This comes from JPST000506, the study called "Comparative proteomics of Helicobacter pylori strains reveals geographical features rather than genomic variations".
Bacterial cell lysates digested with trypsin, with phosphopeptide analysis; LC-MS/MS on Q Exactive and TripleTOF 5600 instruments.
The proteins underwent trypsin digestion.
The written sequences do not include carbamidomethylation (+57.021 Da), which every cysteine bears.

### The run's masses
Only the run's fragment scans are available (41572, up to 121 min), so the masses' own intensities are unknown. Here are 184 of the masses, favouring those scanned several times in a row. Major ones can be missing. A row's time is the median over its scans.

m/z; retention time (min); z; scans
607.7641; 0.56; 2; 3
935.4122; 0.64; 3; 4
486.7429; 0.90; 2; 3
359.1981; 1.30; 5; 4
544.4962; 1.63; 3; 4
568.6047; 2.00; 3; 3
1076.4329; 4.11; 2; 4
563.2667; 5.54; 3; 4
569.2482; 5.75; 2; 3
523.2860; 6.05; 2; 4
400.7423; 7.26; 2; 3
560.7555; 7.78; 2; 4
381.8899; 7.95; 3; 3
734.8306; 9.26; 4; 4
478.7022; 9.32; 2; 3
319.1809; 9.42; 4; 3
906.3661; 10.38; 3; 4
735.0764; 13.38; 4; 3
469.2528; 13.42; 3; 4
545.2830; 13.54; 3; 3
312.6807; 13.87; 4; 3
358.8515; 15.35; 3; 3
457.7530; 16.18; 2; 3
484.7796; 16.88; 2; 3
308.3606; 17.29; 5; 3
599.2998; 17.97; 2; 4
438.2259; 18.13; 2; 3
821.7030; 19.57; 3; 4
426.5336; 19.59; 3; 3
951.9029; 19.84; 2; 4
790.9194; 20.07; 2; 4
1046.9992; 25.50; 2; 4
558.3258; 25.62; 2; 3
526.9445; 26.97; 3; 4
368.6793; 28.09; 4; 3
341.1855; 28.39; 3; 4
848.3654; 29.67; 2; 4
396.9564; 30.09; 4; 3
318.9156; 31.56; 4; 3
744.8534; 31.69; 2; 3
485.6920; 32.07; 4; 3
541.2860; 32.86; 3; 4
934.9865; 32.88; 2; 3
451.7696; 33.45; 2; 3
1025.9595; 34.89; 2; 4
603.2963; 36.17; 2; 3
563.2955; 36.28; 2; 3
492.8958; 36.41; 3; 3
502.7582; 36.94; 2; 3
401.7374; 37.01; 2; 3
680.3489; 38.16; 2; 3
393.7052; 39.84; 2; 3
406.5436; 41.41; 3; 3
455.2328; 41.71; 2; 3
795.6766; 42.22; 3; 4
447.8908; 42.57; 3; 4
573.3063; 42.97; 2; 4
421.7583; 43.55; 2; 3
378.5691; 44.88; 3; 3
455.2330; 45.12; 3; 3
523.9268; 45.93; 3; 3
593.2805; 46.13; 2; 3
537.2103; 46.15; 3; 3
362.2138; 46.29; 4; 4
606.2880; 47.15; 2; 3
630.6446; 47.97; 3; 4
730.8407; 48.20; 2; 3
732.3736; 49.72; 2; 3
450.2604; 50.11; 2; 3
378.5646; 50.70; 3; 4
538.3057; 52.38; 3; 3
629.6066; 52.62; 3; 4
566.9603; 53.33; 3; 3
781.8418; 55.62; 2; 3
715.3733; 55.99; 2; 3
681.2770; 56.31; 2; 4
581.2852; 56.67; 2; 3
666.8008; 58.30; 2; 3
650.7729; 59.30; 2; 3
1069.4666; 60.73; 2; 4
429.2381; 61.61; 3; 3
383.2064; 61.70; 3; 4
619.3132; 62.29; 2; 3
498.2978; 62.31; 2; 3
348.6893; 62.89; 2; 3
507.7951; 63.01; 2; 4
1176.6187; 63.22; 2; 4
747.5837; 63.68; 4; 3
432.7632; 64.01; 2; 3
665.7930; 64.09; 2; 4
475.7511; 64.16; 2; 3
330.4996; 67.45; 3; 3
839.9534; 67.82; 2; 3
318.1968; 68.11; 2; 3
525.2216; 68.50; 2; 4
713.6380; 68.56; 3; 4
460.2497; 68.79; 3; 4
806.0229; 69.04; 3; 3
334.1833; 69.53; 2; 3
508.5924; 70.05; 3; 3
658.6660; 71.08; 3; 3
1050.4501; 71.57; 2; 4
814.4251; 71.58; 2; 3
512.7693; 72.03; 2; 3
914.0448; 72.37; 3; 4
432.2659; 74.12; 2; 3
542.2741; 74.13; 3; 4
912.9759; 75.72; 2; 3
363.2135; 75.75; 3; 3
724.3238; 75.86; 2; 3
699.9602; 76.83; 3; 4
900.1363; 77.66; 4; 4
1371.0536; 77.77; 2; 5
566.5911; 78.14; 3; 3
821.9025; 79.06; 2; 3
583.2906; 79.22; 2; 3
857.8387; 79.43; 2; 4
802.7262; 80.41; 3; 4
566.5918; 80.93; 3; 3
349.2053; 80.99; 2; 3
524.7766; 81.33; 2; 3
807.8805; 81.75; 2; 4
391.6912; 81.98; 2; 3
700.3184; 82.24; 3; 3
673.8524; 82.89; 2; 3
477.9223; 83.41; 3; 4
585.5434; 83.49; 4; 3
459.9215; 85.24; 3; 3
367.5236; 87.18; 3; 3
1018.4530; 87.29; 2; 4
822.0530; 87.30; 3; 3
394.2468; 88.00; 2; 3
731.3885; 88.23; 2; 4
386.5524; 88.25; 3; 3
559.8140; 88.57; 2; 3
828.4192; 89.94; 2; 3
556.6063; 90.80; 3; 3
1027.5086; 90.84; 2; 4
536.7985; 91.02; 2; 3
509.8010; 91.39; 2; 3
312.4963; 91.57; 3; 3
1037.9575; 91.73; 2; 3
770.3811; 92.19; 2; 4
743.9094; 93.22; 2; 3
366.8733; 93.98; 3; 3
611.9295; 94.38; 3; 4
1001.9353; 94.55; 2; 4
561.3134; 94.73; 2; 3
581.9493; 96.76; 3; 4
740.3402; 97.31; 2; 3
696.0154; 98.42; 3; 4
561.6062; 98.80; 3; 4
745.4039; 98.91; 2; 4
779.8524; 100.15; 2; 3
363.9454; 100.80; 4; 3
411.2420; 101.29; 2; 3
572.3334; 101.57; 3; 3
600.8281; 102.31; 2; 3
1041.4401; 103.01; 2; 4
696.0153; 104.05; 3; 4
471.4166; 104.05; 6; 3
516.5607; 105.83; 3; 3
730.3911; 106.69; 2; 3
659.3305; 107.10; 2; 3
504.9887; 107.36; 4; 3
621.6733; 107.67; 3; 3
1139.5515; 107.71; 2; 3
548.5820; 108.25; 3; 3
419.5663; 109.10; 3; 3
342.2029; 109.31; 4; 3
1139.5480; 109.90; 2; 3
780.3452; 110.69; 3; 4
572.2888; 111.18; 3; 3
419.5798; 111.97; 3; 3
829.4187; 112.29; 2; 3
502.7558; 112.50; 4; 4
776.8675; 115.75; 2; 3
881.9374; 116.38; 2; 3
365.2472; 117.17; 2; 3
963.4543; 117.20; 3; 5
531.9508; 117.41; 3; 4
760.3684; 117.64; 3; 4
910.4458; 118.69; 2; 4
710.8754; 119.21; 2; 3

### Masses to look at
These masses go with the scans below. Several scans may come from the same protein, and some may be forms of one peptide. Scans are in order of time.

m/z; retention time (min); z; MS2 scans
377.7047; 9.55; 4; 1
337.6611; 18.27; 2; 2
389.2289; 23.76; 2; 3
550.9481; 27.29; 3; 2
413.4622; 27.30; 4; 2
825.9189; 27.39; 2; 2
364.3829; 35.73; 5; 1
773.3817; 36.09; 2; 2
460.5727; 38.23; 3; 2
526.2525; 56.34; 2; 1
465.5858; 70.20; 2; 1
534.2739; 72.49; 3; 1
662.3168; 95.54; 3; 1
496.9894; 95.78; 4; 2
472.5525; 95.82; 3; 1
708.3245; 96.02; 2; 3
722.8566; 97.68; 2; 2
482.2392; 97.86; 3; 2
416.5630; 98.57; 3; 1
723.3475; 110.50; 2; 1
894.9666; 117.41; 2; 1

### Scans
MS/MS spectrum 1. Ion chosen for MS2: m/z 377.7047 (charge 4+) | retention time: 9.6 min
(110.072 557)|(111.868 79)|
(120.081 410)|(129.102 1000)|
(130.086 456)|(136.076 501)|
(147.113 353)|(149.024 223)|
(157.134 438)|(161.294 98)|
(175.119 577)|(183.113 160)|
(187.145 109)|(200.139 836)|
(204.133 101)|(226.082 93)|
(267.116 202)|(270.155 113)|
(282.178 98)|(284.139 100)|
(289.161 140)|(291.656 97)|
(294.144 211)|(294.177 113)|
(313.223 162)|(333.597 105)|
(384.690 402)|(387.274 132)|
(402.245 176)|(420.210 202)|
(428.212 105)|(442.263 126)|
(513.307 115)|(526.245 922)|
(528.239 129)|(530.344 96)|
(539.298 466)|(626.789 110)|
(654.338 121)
Top hit: KAIENLANDHNIR (0.99)
Explained peaks:
- 200.139: b2
- 175.119: y1
- 110.072: H immonium
- 539.298: y4
- 384.690: y6(2+)
- 420.210: y7(2+)
- 402.245: y3
- 313.223: b3
- 183.113: b2-17
- 442.263: b4
- 654.338: y5
- 270.155: y4(2+)
- 428.212: int. AIEN

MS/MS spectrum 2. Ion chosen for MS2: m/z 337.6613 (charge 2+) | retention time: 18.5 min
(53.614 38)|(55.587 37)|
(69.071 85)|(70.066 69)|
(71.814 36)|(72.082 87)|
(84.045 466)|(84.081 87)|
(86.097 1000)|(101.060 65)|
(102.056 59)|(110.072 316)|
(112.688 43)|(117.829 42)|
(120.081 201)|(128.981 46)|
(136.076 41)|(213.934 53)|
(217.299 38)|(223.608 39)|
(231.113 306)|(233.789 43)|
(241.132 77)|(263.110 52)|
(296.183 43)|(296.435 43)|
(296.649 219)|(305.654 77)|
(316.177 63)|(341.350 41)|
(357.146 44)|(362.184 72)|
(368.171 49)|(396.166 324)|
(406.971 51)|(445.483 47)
Top hit: unknown

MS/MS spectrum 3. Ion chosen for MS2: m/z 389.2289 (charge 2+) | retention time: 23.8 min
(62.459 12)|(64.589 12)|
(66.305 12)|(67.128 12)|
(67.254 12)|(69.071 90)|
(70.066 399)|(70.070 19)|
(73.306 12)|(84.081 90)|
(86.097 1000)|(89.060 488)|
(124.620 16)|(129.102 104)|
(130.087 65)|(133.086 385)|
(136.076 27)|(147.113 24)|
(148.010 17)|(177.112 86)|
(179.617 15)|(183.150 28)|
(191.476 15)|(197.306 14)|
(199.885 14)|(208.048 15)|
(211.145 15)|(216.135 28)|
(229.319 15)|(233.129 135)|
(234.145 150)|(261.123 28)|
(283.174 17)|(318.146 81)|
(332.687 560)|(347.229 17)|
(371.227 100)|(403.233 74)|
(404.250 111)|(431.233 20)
Top hit: IPYGISK (0.99)
Explained peaks:
- 86.097: L/I immonium
- 332.687: y6(2+)
- 70.066: P immonium
- 234.145: y2
- 233.129: int. PY-28
- 404.250: y4
- 129.102: y1-18
- 84.081: K-17 immonium
- 318.146: int. PYG
- 403.233: a4
- 130.087: y1-17
- 183.150: a2
- 216.135: y2-18
- 261.123: int. PY
- 136.076: Y immonium
- 147.113: y1
- 431.233: b4
- 347.229: y3
- 211.145: b2

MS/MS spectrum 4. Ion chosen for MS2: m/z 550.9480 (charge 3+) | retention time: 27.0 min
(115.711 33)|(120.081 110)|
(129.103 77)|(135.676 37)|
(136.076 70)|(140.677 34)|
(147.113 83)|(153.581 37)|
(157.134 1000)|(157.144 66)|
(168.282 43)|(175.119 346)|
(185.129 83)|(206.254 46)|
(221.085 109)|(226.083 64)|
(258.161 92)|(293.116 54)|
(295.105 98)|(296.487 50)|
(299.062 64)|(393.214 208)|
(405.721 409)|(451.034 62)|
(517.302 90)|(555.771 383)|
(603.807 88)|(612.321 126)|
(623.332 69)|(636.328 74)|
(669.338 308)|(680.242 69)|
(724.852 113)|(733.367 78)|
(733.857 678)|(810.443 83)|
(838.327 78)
Top hit: AIENLANDHNIRDR (0.90)
Explained peaks:
- 157.134: a2
- 733.857: y12(2+)
- 405.721: y6(2+)
- 555.771: y9(2+)
- 175.119: y1
- 669.338: y11(2+)
- 612.321: y10(2+)
- 724.852: y12-18(2+)
- 603.807: y10-17(2+)
- 185.129: b2
- 810.443: y6

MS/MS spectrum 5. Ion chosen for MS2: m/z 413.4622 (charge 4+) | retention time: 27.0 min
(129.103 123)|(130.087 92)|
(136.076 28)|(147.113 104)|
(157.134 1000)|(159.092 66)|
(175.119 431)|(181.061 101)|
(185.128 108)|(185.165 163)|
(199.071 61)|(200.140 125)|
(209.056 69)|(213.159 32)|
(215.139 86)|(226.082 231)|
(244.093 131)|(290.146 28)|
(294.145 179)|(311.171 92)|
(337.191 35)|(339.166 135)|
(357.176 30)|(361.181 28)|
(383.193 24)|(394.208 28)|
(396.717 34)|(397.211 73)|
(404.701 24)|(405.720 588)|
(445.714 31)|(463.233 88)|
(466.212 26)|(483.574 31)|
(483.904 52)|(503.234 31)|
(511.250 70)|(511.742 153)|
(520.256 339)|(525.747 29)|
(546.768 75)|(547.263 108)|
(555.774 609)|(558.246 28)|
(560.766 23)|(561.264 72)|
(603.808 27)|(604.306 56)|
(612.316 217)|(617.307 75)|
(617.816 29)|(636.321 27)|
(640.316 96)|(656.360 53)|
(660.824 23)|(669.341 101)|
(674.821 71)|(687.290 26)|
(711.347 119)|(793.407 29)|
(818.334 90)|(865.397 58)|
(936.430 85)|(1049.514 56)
The same neutral mass as scan 4, in a different charge state and at about the same time. Shared peaks include scan 4's b2, y1, y6(2+), y9(2+), y10(2+) and y11(2+).
Top hit: AIENLANDHNIRDR (0.99)
Explained peaks:
- 157.134: a2
- 555.774: y9(2+)
- 405.720: y6(2+)
- 175.119: y1
- 520.256: y8(2+)
- 226.082: int. EN-18
- 612.316: y10(2+)
- 511.742: y8-17(2+)
- 339.166: int. IEN-18
- 244.093: int. EN
- 185.128: b2
- 547.263: y9-17(2+)
- 669.341: y11(2+)
- 463.233: y7(2+)
- 546.768: y9-18(2+)
- 397.211: y6-17(2+)
- 511.250: y8-18(2+)
- 337.191: y5(2+)
- 396.717: y6-18(2+)
- 357.176: int. IEN
- 793.407: y6-17
- 290.146: y2
- 603.808: y10-17(2+)
- 660.824: y11-17(2+)

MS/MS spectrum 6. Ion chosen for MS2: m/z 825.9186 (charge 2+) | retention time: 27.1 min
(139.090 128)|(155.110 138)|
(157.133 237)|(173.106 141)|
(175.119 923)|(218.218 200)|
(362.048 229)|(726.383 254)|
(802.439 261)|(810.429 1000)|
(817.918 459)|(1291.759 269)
Top hit: AIENLANDHNIRDR (0.60)
Explained peaks:
- 810.429: y6
- 175.119: y1
- 726.383: b7
- 157.133: a2

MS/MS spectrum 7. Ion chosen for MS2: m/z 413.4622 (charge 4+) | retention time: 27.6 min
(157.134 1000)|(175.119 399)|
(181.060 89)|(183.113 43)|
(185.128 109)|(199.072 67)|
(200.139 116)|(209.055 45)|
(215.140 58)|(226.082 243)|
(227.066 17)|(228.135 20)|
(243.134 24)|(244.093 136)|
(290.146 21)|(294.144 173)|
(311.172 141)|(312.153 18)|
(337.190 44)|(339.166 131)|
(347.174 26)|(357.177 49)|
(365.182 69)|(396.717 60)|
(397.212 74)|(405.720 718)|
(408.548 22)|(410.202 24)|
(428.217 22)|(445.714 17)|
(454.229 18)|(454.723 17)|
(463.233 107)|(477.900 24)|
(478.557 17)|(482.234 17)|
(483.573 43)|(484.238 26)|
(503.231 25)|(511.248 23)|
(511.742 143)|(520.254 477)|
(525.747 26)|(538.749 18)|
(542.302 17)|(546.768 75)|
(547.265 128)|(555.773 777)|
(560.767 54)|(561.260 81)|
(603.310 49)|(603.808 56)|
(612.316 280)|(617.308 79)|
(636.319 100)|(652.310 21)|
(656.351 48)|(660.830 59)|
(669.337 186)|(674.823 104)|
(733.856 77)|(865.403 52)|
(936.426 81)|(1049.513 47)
The same precursor as scan 5. Recurring here: scan 5's y2, y5(2+), y6(2+), y7(2+), y8(2+), y9(2+), y10(2+) and y11(2+).
Top hit: AIENLANDHNIRDR (0.99)
Explained peaks:
- 157.134: a2
- 555.773: y9(2+)
- 405.720: y6(2+)
- 520.254: y8(2+)
- 175.119: y1
- 612.316: y10(2+)
- 226.082: int. EN-18
- 669.337: y11(2+)
- 511.742: y8-17(2+)
- 244.093: int. EN
- 339.166: int. IEN-18
- 547.265: y9-17(2+)
- 200.139: int. NL-28
- 185.128: b2
- 463.233: y7(2+)
- 733.856: y12(2+)
- 546.768: y9-18(2+)
- 397.212: y6-17(2+)
- 396.717: y6-18(2+)
- 660.830: y11-17(2+)
- 215.140: int. IE-28
- 603.808: y10-17(2+)
- 357.177: int. IEN
- 656.351: y5-17
- 337.190: y5(2+)
- 347.174: y8(3+)
- 243.134: int. IE
- 410.202: b4-18
- 511.248: y8-18(2+)
- 408.548: y10(3+)
- 428.217: b4
- 290.146: y2
- 228.135: int. NL
- 454.229: y7-18(2+)
- 454.723: y7-17(2+)
- 542.302: y4-17

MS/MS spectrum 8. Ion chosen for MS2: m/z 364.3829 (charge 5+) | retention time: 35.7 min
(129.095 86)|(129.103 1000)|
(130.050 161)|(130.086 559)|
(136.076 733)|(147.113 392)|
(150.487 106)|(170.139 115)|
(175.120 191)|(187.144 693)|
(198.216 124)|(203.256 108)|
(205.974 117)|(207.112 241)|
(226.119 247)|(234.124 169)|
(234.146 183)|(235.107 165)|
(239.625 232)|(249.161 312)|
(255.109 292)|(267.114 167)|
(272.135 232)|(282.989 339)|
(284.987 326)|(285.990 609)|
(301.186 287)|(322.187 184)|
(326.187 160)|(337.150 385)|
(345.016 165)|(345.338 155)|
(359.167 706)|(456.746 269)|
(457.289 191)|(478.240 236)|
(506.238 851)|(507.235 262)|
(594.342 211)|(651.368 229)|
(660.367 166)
Top hit: DRSFENGVNFGHRPGK selected as M+1 (0.95)
Explained peaks:
- 129.103: y1-18
- 506.238: b4
- 359.167: b3
- 130.086: y1-17
- 147.113: y1
- 255.109: b2-17
- 301.186: y3
- 456.746: y8(2+)
- 478.240: a4
- 272.135: b2
- 651.368: y6
- 594.342: y5
- 457.289: y4
- 326.187: y6(2+)

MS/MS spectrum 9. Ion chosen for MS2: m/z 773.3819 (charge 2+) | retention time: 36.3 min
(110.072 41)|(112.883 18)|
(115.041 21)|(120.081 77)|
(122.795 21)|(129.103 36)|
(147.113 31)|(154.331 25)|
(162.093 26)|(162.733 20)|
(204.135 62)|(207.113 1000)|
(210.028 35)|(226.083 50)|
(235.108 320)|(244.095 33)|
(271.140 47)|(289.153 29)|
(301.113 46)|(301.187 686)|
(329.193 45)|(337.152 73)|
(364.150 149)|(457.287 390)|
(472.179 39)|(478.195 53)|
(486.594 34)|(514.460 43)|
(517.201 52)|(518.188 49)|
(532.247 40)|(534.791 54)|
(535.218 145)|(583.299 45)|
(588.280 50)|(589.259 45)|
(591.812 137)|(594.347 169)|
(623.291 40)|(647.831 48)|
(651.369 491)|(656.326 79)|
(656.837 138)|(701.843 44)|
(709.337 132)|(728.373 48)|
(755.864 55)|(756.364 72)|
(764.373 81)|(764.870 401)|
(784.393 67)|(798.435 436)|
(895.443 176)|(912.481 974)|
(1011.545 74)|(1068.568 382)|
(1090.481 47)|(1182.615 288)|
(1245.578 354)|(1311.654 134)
Top hit: SFENGVNFGHRPGK (0.99)
Explained peaks:
- 207.113: a2
- 912.481: y8
- 301.187: y3
- 651.369: y6
- 798.435: y7
- 764.870: prec-17(2+)
- 457.287: y4
- 1068.568: y10
- 1245.578: b11
- 235.108: b2
- 1182.615: y11
- 895.443: y8-17
- 594.347: y5
- 364.150: b3
- 535.218: b5
- 591.812: y11(2+)
- 1311.654: y12
- 764.373: prec-18(2+)
- 656.326: y12(2+)
- 120.081: F immonium
- 1011.545: y9
- 204.135: y2
- 534.791: y10(2+)
- 478.195: b4
- 517.201: b5-18
- 226.083: int. EN-18
- 518.188: b5-17
- 271.140: int. NGV
- 301.113: int. ENG
- 583.299: y11-17(2+)
- 110.072: H immonium
- 623.291: b11(2+)
- 129.103: y1-18
- 244.095: int. EN
- 147.113: y1

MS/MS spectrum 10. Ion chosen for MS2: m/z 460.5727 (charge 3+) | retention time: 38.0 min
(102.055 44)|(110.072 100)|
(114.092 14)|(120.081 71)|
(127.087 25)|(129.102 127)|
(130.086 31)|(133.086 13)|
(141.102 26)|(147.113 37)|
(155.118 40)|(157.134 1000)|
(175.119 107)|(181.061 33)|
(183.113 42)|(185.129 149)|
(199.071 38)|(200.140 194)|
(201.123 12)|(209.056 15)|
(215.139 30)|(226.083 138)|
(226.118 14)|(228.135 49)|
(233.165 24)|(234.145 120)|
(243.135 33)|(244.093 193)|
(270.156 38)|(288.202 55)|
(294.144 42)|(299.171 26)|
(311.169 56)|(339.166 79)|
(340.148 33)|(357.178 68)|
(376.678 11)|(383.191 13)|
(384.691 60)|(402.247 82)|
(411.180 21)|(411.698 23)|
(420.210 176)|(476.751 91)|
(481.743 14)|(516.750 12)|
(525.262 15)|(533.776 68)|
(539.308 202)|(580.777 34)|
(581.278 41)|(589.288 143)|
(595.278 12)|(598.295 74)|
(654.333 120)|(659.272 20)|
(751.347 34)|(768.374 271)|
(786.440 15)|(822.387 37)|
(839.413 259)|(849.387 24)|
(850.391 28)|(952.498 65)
Compared with scan 1, this peptide measures about 128.09 Da lighter. Shared peaks include that scan's y1, y3, y4, y4(2+), y5, y6(2+) and y7(2+). Moved by the same mass: scan 1's b3 to 185.129 (b2 here).
Top hit: AIENLANDHNIR (0.99)
Explained peaks:
- 157.134: a2
- 768.374: y6
- 839.413: y7
- 539.308: y4
- 200.140: int. NL-28
- 244.093: int. EN
- 420.210: y7(2+)
- 185.129: b2
- 589.288: y10-18(2+)
- 226.083: int. EN-18
- 654.333: y5
- 175.119: y1
- 110.072: H immonium
- 476.751: y8(2+)
- 402.247: y3
- 339.166: int. IEN-18
- 598.295: y10(2+)
- 533.776: y9(2+)
- 357.178: int. IEN
- 952.498: y8
- 384.691: y6(2+)
- 288.202: y2
- 228.135: int. NL
- 102.055: E immonium
- 270.156: y4(2+)
- 822.387: y7-17
- 751.347: y6-17
- 243.135: int. IE
- 215.139: int. IE-28
- 299.171: int. NLA
- 411.698: y7-17(2+)
- 525.262: y9-17(2+)

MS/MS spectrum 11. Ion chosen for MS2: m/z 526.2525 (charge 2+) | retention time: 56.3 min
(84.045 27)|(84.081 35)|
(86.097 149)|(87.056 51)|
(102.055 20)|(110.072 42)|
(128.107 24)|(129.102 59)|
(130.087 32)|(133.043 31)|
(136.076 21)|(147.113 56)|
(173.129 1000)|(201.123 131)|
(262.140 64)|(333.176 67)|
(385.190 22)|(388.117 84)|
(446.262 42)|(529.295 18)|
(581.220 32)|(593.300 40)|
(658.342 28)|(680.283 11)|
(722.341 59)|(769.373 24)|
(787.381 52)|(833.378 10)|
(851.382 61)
Top hit: SLEEM[Oxidation]LADK (0.99)
Explained peaks:
- 173.129: a2
- 86.097: L/I immonium
- 201.123: b2
- 333.176: y3
- 262.140: y2
- 851.382: y7
- 722.341: y6
- 129.102: y1-18
- 147.113: y1
- 787.381: y7-64
- 446.262: y4
- 593.300: y5
- 84.081: K-17 immonium
- 130.087: y1-17
- 658.342: y6-64
- 84.045: E-18 immonium
- 102.055: E immonium
- 529.295: y5-64
- 833.378: y7-18

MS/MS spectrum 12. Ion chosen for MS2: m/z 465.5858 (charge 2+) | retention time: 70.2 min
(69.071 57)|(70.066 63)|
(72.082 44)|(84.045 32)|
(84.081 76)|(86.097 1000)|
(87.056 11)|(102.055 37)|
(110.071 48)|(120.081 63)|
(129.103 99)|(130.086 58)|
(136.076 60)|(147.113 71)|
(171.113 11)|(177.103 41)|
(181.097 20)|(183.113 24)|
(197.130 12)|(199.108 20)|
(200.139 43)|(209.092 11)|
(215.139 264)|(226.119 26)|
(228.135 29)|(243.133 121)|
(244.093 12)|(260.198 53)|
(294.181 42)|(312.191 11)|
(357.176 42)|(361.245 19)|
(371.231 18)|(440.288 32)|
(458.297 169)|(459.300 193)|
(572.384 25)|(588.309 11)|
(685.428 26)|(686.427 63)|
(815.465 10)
Top hit: no peptide assigned

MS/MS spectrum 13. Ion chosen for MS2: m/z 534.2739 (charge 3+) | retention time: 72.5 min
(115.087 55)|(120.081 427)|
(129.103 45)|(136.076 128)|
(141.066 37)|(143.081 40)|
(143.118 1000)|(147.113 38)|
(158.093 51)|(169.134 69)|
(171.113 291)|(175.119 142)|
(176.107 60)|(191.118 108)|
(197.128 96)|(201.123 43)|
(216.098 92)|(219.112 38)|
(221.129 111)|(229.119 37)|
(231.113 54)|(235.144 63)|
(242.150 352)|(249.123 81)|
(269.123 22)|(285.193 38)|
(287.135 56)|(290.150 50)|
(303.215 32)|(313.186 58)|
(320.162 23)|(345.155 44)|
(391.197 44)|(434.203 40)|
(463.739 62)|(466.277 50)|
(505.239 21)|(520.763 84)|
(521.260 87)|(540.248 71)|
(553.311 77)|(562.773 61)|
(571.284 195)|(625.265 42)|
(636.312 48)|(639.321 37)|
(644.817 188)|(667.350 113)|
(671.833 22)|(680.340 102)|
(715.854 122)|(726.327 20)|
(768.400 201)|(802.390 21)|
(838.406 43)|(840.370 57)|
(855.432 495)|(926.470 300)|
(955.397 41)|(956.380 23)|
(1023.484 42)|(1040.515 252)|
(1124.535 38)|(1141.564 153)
Top hit: GLAAFTNASTNSYKR (0.99)
Explained peaks:
- 143.118: a2
- 855.432: y7
- 120.081: F immonium
- 242.150: b3
- 926.470: y8
- 171.113: b2
- 1040.515: y9
- 768.400: y6
- 571.284: y10(2+)
- 644.817: y11(2+)
- 1141.564: y10
- 175.119: y1
- 136.076: Y immonium
- 715.854: y13(2+)
- 667.350: y5
- 221.129: int. FT-28
- 191.118: int. AF-28
- 680.340: y12(2+)
- 216.098: int. TN
- 521.260: y9(2+)+i
- 520.763: y9(2+)
- 249.123: int. FT
- 553.311: y4
- 463.739: y8(2+)
- 562.773: y10-17(2+)
- 313.186: b4
- 287.135: int. TNA
- 115.087: int. AA-28
- 231.113: int. FT-18
- 158.093: y1-17
- 466.277: y3
- 290.150: int. AAF
- 636.312: y11-17(2+)
- 391.197: int. AAFT
- 838.406: y7-17
- 1023.484: y9-17
- 434.203: int. AFTN
- 143.081: int. AA
- 219.112: int. AF
- 285.193: a4
- 1124.535: y10-17
- 303.215: y2
- 320.162: int. AFT
- 269.123: int. TNA-18

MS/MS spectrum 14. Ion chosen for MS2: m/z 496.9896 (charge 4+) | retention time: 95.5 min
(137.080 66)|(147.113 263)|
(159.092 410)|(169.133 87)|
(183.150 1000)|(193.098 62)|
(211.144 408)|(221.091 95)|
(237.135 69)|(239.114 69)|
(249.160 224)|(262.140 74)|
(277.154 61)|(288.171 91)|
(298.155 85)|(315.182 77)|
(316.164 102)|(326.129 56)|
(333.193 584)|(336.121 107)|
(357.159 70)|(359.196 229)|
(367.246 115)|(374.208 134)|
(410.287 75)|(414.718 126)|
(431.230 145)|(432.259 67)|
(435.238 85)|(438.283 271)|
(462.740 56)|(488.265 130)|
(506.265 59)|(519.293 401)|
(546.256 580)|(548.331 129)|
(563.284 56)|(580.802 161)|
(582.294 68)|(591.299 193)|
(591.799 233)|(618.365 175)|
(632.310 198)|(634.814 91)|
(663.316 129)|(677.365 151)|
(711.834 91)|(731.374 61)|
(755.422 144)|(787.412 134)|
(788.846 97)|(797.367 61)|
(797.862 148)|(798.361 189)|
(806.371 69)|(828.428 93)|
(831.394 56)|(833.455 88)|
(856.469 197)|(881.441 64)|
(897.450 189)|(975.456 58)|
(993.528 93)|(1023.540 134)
Top hit: PLYGDNGSGMHTHVSVWK (0.99)
Explained peaks:
- 183.150: a2
- 333.193: y2
- 546.256: b5
- 159.092: W immonium
- 211.144: b2
- 519.293: y4
- 147.113: y1
- 591.799: y10(2+)+i
- 249.160: int. LY-28
- 856.469: y7
- 591.299: y10(2+)
- 798.361: y15-17(2+)+i
- 618.365: y5
- 797.862: y15-17(2+)
- 431.230: b4
- 755.422: y6
- 374.208: b3
- 488.265: y8-18(2+)
- 336.121: int. YGD
- 316.164: y2-17
- 221.091: int. YG
- 993.528: y8
- 634.814: y11(2+)
- 711.834: y13-17(2+)
- 315.182: y2-18
- 239.114: int. HT
- 237.135: int. HV
- 806.371: y15(2+)
- 582.294: y10-18(2+)
- 432.259: y3
- 193.098: int. YG-28
- 277.154: int. LY
- 797.367: y15-18(2+)
- 326.129: int. GMH

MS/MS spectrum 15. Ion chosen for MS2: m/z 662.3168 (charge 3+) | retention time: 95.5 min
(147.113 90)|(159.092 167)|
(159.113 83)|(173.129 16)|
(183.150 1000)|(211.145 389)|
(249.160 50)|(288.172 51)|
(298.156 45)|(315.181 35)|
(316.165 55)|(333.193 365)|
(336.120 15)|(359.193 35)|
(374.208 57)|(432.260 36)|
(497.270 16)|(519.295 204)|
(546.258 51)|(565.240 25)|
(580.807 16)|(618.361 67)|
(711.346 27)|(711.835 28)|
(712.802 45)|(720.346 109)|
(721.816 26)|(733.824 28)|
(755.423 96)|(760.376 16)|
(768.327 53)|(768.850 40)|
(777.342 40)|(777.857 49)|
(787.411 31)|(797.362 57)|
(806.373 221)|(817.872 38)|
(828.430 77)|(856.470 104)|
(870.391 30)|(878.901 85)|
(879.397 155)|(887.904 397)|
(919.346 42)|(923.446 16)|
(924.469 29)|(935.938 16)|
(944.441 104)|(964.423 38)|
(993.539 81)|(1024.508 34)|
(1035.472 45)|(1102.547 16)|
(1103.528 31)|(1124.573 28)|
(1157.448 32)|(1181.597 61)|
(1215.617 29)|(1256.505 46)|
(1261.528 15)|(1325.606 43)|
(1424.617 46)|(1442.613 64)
The same neutral mass as scan 14, at another charge and at about the same time. The peaks in common include that scan's y2, y3, y4, y5, y6, y7, y8 and y15(2+).
Top hit: PLYGDNGSGMHTHVSVWK (0.99)
Explained peaks:
- 183.150: a2
- 887.904: y16(2+)
- 211.145: b2
- 333.193: y2
- 806.373: y15(2+)
- 519.295: y4
- 159.092: W immonium
- 879.397: y16-17(2+)
- 720.346: y13(2+)
- 856.470: y7
- 944.441: y17(2+)
- 755.423: y6
- 147.113: y1
- 878.901: y16-18(2+)
- 993.539: y8
- 618.361: y5
- 1181.597: y10
- 374.208: b3
- 797.362: y15-18(2+)
- 316.165: y2-17
- 546.258: b5
- 777.857: y14(2+)
- 777.342: b15(2+)
- 768.850: y14-18(2+)
- 817.872: b16-18(2+)
- 432.260: y3
- 315.181: y2-18
- 711.835: y13-17(2+)
- 733.824: b14(2+)
- 1124.573: y9
- 711.346: y13-18(2+)
- 565.240: b11(2+)
- 497.270: y8(2+)
- 935.938: y17-17(2+)
- 336.120: int. YGD

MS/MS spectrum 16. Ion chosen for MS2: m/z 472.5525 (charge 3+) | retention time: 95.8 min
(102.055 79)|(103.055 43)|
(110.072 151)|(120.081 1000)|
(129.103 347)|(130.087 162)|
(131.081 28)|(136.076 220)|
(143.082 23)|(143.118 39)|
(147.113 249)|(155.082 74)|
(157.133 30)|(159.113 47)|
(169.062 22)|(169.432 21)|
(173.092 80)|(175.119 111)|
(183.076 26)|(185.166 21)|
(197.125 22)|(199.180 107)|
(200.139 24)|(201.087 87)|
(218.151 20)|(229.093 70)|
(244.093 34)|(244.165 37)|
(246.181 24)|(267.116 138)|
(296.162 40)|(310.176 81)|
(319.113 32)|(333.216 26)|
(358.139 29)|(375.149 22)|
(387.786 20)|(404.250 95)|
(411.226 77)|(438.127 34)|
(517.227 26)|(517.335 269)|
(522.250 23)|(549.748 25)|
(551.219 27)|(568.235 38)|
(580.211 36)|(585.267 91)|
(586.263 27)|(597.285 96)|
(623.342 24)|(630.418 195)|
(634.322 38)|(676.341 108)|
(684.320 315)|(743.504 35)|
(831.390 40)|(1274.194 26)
Top hit: NNENLFSGETYK (0.99)
Explained peaks:
- 120.081: F immonium
- 129.103: y1-18
- 684.320: y6
- 147.113: y1
- 136.076: Y immonium
- 130.087: y1-17
- 597.285: y5
- 585.267: b5
- 310.176: y2
- 102.055: E immonium
- 411.226: y3
- 229.093: b2
- 831.390: y7
- 568.235: b5-17
- 244.093: int. NE
- 358.139: b3
- 522.250: y4-18
- 375.149: int. SGET

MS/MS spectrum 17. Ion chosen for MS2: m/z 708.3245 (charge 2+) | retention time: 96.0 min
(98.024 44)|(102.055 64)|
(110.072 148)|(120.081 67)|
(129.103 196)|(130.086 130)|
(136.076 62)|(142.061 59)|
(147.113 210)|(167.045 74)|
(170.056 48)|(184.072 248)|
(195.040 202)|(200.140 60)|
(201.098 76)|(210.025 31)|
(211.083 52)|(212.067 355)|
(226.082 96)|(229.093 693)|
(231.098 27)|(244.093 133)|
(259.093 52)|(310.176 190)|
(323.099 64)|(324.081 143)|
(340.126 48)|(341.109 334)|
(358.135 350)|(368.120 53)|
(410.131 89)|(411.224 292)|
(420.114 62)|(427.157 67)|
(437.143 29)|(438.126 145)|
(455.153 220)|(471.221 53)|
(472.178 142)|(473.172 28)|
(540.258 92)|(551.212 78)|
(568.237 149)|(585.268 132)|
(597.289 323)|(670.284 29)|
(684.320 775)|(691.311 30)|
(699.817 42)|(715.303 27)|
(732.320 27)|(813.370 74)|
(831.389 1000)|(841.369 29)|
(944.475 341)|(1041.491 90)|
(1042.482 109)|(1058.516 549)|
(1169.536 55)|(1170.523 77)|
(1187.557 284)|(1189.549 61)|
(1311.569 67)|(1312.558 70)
The same neutral mass as scan 16, in a different charge state and at about the same time. Shared peaks include scan 16's b3, b5, y1, y2, y3, y5, y6 and y7.
Top hit: NNENLFSGETYK (0.99)
Explained peaks:
- 831.389: y7
- 684.320: y6
- 229.093: b2
- 1058.516: y9
- 212.067: b2-17
- 358.135: b3
- 944.475: y8
- 341.109: b3-17
- 597.289: y5
- 411.224: y3
- 1187.557: y10
- 455.153: b4-17
- 147.113: y1
- 129.103: y1-18
- 310.176: y2
- 568.237: b5-17
- 472.178: b4
- 244.093: int. NE
- 585.268: b5
- 130.086: y1-17
- 226.082: int. NE-18
- 1041.491: y9-17
- 1170.523: y10-17
- 201.098: a2
- 120.081: F immonium
- 102.055: E immonium
- 136.076: Y immonium
- 471.221: int. NENL
- 211.083: b2-18
- 340.126: b3-18
- 699.817: prec-17(2+)
- 231.098: int. ET
- 715.303: b6-17

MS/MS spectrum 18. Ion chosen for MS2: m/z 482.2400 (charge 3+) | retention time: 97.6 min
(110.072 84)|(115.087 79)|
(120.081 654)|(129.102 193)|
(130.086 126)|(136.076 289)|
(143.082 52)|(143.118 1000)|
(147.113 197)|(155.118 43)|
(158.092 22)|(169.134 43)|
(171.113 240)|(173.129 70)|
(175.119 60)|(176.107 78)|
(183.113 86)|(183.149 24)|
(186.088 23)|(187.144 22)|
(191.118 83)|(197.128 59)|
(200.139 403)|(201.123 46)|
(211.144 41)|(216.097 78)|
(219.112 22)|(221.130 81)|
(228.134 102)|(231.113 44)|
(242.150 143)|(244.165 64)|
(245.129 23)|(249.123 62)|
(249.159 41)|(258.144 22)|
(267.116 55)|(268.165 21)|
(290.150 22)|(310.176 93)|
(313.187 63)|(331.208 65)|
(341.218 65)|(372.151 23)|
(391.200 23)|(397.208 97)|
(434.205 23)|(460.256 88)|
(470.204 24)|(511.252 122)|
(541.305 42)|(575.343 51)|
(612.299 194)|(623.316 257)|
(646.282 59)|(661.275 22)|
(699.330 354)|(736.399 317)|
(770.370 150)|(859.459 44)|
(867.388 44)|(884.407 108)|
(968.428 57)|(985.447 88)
Relative to scan 13, this peptide measures about 156.10 Da lighter. Recurring here: that scan's b2, b3 and b4. Shifted by that mass: that scan's y2 to 147.113 (y1 here), y3 to 310.176 (y2 here), y4 to 397.208 (y3 here), y5 to 511.252 (y4 here), y6 to 612.299 (y5 here).
Top hit: GLAAFTNASTNSYK (0.99)
Explained peaks:
- 143.118: a2
- 120.081: F immonium
- 699.330: y6
- 136.076: Y immonium
- 171.113: b2
- 147.113: y1
- 612.299: y5
- 129.102: y1-18
- 770.370: y7
- 242.150: b3
- 130.086: y1-17
- 511.252: y4
- 884.407: y8
- 397.208: y3
- 310.176: y2
- 460.256: b5
- 191.118: int. AF-28
- 221.130: int. FT-28
- 115.087: int. AA-28
- 216.097: int. TN
- 313.187: b4
- 249.123: int. FT
- 968.428: y9-17
- 143.082: int. AA
- 231.113: int. FT-18
- 867.388: y8-17
- 391.200: int. AAFT
- 186.088: int. NA
- 434.205: int. AFTN
- 158.092: int. NA-28
- 219.112: int. AF
- 290.150: int. AAF

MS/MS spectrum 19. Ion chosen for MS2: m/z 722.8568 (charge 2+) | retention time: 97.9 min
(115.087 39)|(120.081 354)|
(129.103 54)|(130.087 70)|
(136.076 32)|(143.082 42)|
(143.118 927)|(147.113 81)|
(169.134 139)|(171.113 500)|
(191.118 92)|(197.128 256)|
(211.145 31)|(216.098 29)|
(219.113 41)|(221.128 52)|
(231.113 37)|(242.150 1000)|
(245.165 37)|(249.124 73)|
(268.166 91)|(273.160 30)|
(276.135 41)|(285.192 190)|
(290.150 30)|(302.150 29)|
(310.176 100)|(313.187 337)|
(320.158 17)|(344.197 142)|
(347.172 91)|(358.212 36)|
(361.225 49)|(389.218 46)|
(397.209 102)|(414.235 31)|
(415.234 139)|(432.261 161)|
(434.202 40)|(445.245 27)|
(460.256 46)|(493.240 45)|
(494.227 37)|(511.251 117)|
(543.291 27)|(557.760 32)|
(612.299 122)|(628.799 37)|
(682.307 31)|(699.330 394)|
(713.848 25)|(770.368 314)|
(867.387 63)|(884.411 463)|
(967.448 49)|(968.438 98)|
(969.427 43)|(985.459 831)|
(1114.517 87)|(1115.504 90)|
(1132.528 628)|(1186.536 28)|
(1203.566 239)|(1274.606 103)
The same neutral mass as scan 18, at another charge and at about the same time. Recurring here: that scan's y1, y2, y3, y4, y5, y6, y7 and y8.
Top hit: GLAAFTNASTNSYK (0.99)
Explained peaks:
- 242.150: b3
- 143.118: a2
- 985.459: y9
- 1132.528: y10
- 171.113: b2
- 884.411: y8
- 699.330: y6
- 120.081: F immonium
- 313.187: b4
- 770.368: y7
- 1203.566: y11
- 285.192: a4
- 432.261: a5
- 612.299: y5
- 511.251: y4
- 1274.606: y12
- 397.209: y3
- 310.176: y2
- 968.438: y9-17
- 191.118: int. AF-28
- 1115.504: y10-17
- 1114.517: y10-18
- 147.113: y1
- 249.124: int. FT
- 130.087: y1-17
- 867.387: y8-17
- 129.103: y1-18
- 221.128: int. FT-28
- 967.448: y9-18
- 460.256: b5
- 493.240: y4-18
- 143.082: int. AA
- 219.113: int. AF
- 434.202: int. AFTN
- 115.087: int. AA-28
- 231.113: int. FT-18
- 494.227: y4-17
- 628.799: y12-18(2+)
- 136.076: Y immonium
- 557.760: y10-18(2+)
- 682.307: y6-17
- 290.150: int. AAF
- 302.150: int. AFT-18
- 216.098: int. TN
- 1186.536: y11-17
- 543.291: b6-18
- 713.848: prec-18(2+)
- 320.158: int. AFT

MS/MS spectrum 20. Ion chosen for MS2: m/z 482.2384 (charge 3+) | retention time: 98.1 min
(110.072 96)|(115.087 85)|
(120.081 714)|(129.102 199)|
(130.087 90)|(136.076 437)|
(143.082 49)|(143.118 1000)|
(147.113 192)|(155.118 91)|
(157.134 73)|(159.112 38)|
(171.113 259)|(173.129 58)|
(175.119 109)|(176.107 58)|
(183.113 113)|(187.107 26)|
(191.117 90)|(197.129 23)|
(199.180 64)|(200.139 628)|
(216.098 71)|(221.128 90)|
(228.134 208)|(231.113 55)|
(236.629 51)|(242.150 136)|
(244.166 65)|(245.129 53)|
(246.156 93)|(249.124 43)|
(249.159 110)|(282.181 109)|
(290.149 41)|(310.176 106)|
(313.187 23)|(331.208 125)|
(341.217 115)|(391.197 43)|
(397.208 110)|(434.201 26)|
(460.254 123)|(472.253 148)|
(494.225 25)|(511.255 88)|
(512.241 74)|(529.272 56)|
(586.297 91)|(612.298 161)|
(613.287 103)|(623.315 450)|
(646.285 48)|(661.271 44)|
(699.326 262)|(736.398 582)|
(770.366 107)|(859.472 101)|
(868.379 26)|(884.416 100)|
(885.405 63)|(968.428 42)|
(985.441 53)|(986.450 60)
The same precursor as scan 18. Shared peaks include scan 18's y1, y2, y3, y4, y5, y6, y7 and y8.
Top hit: GLAAFTNASTNSYK (0.99)
Explained peaks:
- 143.118: a2
- 120.081: F immonium
- 136.076: Y immonium
- 699.326: y6
- 171.113: b2
- 129.102: y1-18
- 147.113: y1
- 612.298: y5
- 242.150: b3
- 460.254: b5
- 397.208: y3
- 770.366: y7
- 310.176: y2
- 884.416: y8
- 221.128: int. FT-28
- 130.087: y1-17
- 511.255: y4
- 115.087: int. AA-28
- 216.098: int. TN
- 231.113: int. FT-18
- 143.082: int. AA
- 391.197: int. AAFT
- 249.124: int. FT
- 968.428: y9-17
- 290.149: int. AAF
- 434.201: y8-17(2+)
- 494.225: y4-17
- 313.187: b4

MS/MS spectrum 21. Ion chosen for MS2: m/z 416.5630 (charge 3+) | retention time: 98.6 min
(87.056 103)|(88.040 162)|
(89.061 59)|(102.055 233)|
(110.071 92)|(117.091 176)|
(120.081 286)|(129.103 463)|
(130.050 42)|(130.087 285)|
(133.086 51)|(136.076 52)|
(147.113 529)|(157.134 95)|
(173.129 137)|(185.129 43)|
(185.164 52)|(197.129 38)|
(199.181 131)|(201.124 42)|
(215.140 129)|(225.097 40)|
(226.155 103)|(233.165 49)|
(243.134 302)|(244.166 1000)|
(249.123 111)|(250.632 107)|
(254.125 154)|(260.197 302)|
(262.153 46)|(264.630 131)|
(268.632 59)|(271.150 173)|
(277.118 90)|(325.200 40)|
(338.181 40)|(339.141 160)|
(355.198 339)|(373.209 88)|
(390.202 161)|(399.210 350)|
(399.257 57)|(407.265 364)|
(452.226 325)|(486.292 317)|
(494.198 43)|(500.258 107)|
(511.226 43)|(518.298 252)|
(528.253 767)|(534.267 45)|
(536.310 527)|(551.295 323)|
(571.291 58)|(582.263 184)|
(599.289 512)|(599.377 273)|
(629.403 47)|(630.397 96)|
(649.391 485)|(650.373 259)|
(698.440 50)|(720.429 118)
Top hit: NRQEALEFLK (0.99)
Explained peaks:
- 528.253: b4
- 147.113: y1
- 536.310: y4
- 599.289: b5
- 649.391: y5
- 129.103: y1-18
- 407.265: y3
- 399.210: b3
- 260.197: y2
- 243.134: int. LE
- 120.081: F immonium
- 130.087: y1-17
- 518.298: y4-18
- 102.055: E immonium
- 582.263: b5-17
- 271.150: b2
- 390.202: int. LEF
- 254.125: b2-17
- 264.630: b4(2+)
- 215.140: int. LE-28
- 720.429: y6
- 249.123: int. EF-28
- 500.258: a4
- 87.056: a1
- 157.134: int. AL-28
- 277.118: int. EF
- 571.291: a5
- 511.226: b4-17
- 185.129: int. AL
- 325.200: y5(2+)
Further peaks fit a co-eluting peptide: NSHLVVLIEPK, 3+, precursor 416.92. Ions: y2 244.166, b3 339.141, y3 373.209, b4 452.226, y4 486.292, b5 551.295, y5 599.377

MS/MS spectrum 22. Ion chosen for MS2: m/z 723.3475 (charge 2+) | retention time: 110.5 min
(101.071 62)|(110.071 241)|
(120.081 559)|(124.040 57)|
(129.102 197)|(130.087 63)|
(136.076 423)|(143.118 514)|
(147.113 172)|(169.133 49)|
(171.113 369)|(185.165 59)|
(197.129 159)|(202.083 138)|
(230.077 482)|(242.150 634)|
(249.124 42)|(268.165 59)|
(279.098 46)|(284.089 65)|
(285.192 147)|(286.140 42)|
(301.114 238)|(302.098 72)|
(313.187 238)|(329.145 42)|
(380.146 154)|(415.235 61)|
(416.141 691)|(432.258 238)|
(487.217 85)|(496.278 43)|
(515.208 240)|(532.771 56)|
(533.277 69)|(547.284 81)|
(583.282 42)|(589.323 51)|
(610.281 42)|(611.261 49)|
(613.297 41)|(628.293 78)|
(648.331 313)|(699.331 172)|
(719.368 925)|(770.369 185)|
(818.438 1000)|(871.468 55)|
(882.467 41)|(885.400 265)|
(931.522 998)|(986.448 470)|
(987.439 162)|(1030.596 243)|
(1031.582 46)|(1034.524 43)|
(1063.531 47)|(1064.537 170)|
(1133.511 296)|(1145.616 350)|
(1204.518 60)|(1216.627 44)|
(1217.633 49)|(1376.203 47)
Relative to scan 19, this peptide measures about 0.98 Da heavier. The peaks in common include that scan's b2, b3, b4, y1, y6 and y7. Moved by the same mass: that scan's y8 to 885.400, y9 to 986.448, y10 to 1133.511.
Top hit: GLAAFTN[Deamidated]ASTNSYK (0.99)
Explained peaks:
- 242.150: b3
- 120.081: F immonium
- 143.118: a2
- 986.448: y9
- 136.076: Y immonium
- 171.113: b2
- 1133.511: y10
- 885.400: y8
- 313.187: b4
- 129.102: y1-18
- 770.369: y7
- 147.113: y1
- 699.331: y6
- 285.192: a4
- 130.087: y1-17

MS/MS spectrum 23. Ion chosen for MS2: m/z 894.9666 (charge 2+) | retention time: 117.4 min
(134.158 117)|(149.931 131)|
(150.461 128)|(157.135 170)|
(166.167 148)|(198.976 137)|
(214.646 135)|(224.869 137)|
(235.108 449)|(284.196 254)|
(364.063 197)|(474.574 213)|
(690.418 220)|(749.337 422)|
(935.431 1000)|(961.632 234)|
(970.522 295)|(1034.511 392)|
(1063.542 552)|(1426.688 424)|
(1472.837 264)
Top hit: AIVVADSVVSVGNQM[Oxidation]QR (0.90)
Explained peaks:
- 935.431: y8
- 749.337: y6
- 1034.511: y9
- 284.196: b3
- 157.135: a2

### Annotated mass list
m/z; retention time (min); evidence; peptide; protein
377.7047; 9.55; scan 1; KAIENLANDHNIR; nusG
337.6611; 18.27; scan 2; not assigned; -
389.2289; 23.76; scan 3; IPYGISK; glnA
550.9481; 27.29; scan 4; AIENLANDHNIRDR; nusG
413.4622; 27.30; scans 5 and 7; AIENLANDHNIRDR; nusG
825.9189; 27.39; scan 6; AIENLANDHNIRDR (uncertain); nusG, if the peptide is right
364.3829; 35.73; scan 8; DRSFENGVNFGHRPGK selected as M+1; glnA
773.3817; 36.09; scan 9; SFENGVNFGHRPGK; glnA
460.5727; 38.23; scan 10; AIENLANDHNIR; nusG
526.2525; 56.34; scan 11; SLEEM[Oxidation]LADK; glnA
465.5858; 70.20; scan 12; not assigned; -
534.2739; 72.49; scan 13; GLAAFTNASTNSYKR; glnA
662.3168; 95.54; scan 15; PLYGDNGSGMHTHVSVWK; glnA
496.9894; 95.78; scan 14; PLYGDNGSGMHTHVSVWK; glnA
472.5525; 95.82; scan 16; NNENLFSGETYK; glnA
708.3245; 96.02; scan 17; NNENLFSGETYK; glnA
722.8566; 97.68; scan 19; GLAAFTNASTNSYK; glnA
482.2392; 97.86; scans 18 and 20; GLAAFTNASTNSYK; glnA
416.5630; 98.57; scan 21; NRQEALEFLK; maf
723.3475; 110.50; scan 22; GLAAFTN[Deamidated]ASTNSYK; glnA
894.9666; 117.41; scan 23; AIVVADSVVSVGNQM[Oxidation]QR; maf

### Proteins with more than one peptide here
- Scans 1, 4, 5, 7 and 10: 3 peptides of Transcription termination/antitermination protein NusG (nusG, P55976). These scans cover residues 19-33 of its 176 residues. Scan 6 may belong here too.
- Scans 3, 8, 9, 11, 13, 14, 15, 16, 17, 18, 19, 20 and 22: 8 peptides of Glutamine synthetase (glnA, P94845). These scans cover residues 171-186, 269-298, 317-331, 355-361 and 429-437 of its 481 residues.
- Scans 21 and 23: 2 peptides of Nucleoside triphosphate pyrophosphatase (maf, A0AAE7TRA8). These scans cover residues 64-80 and 84-93 of its 190 residues.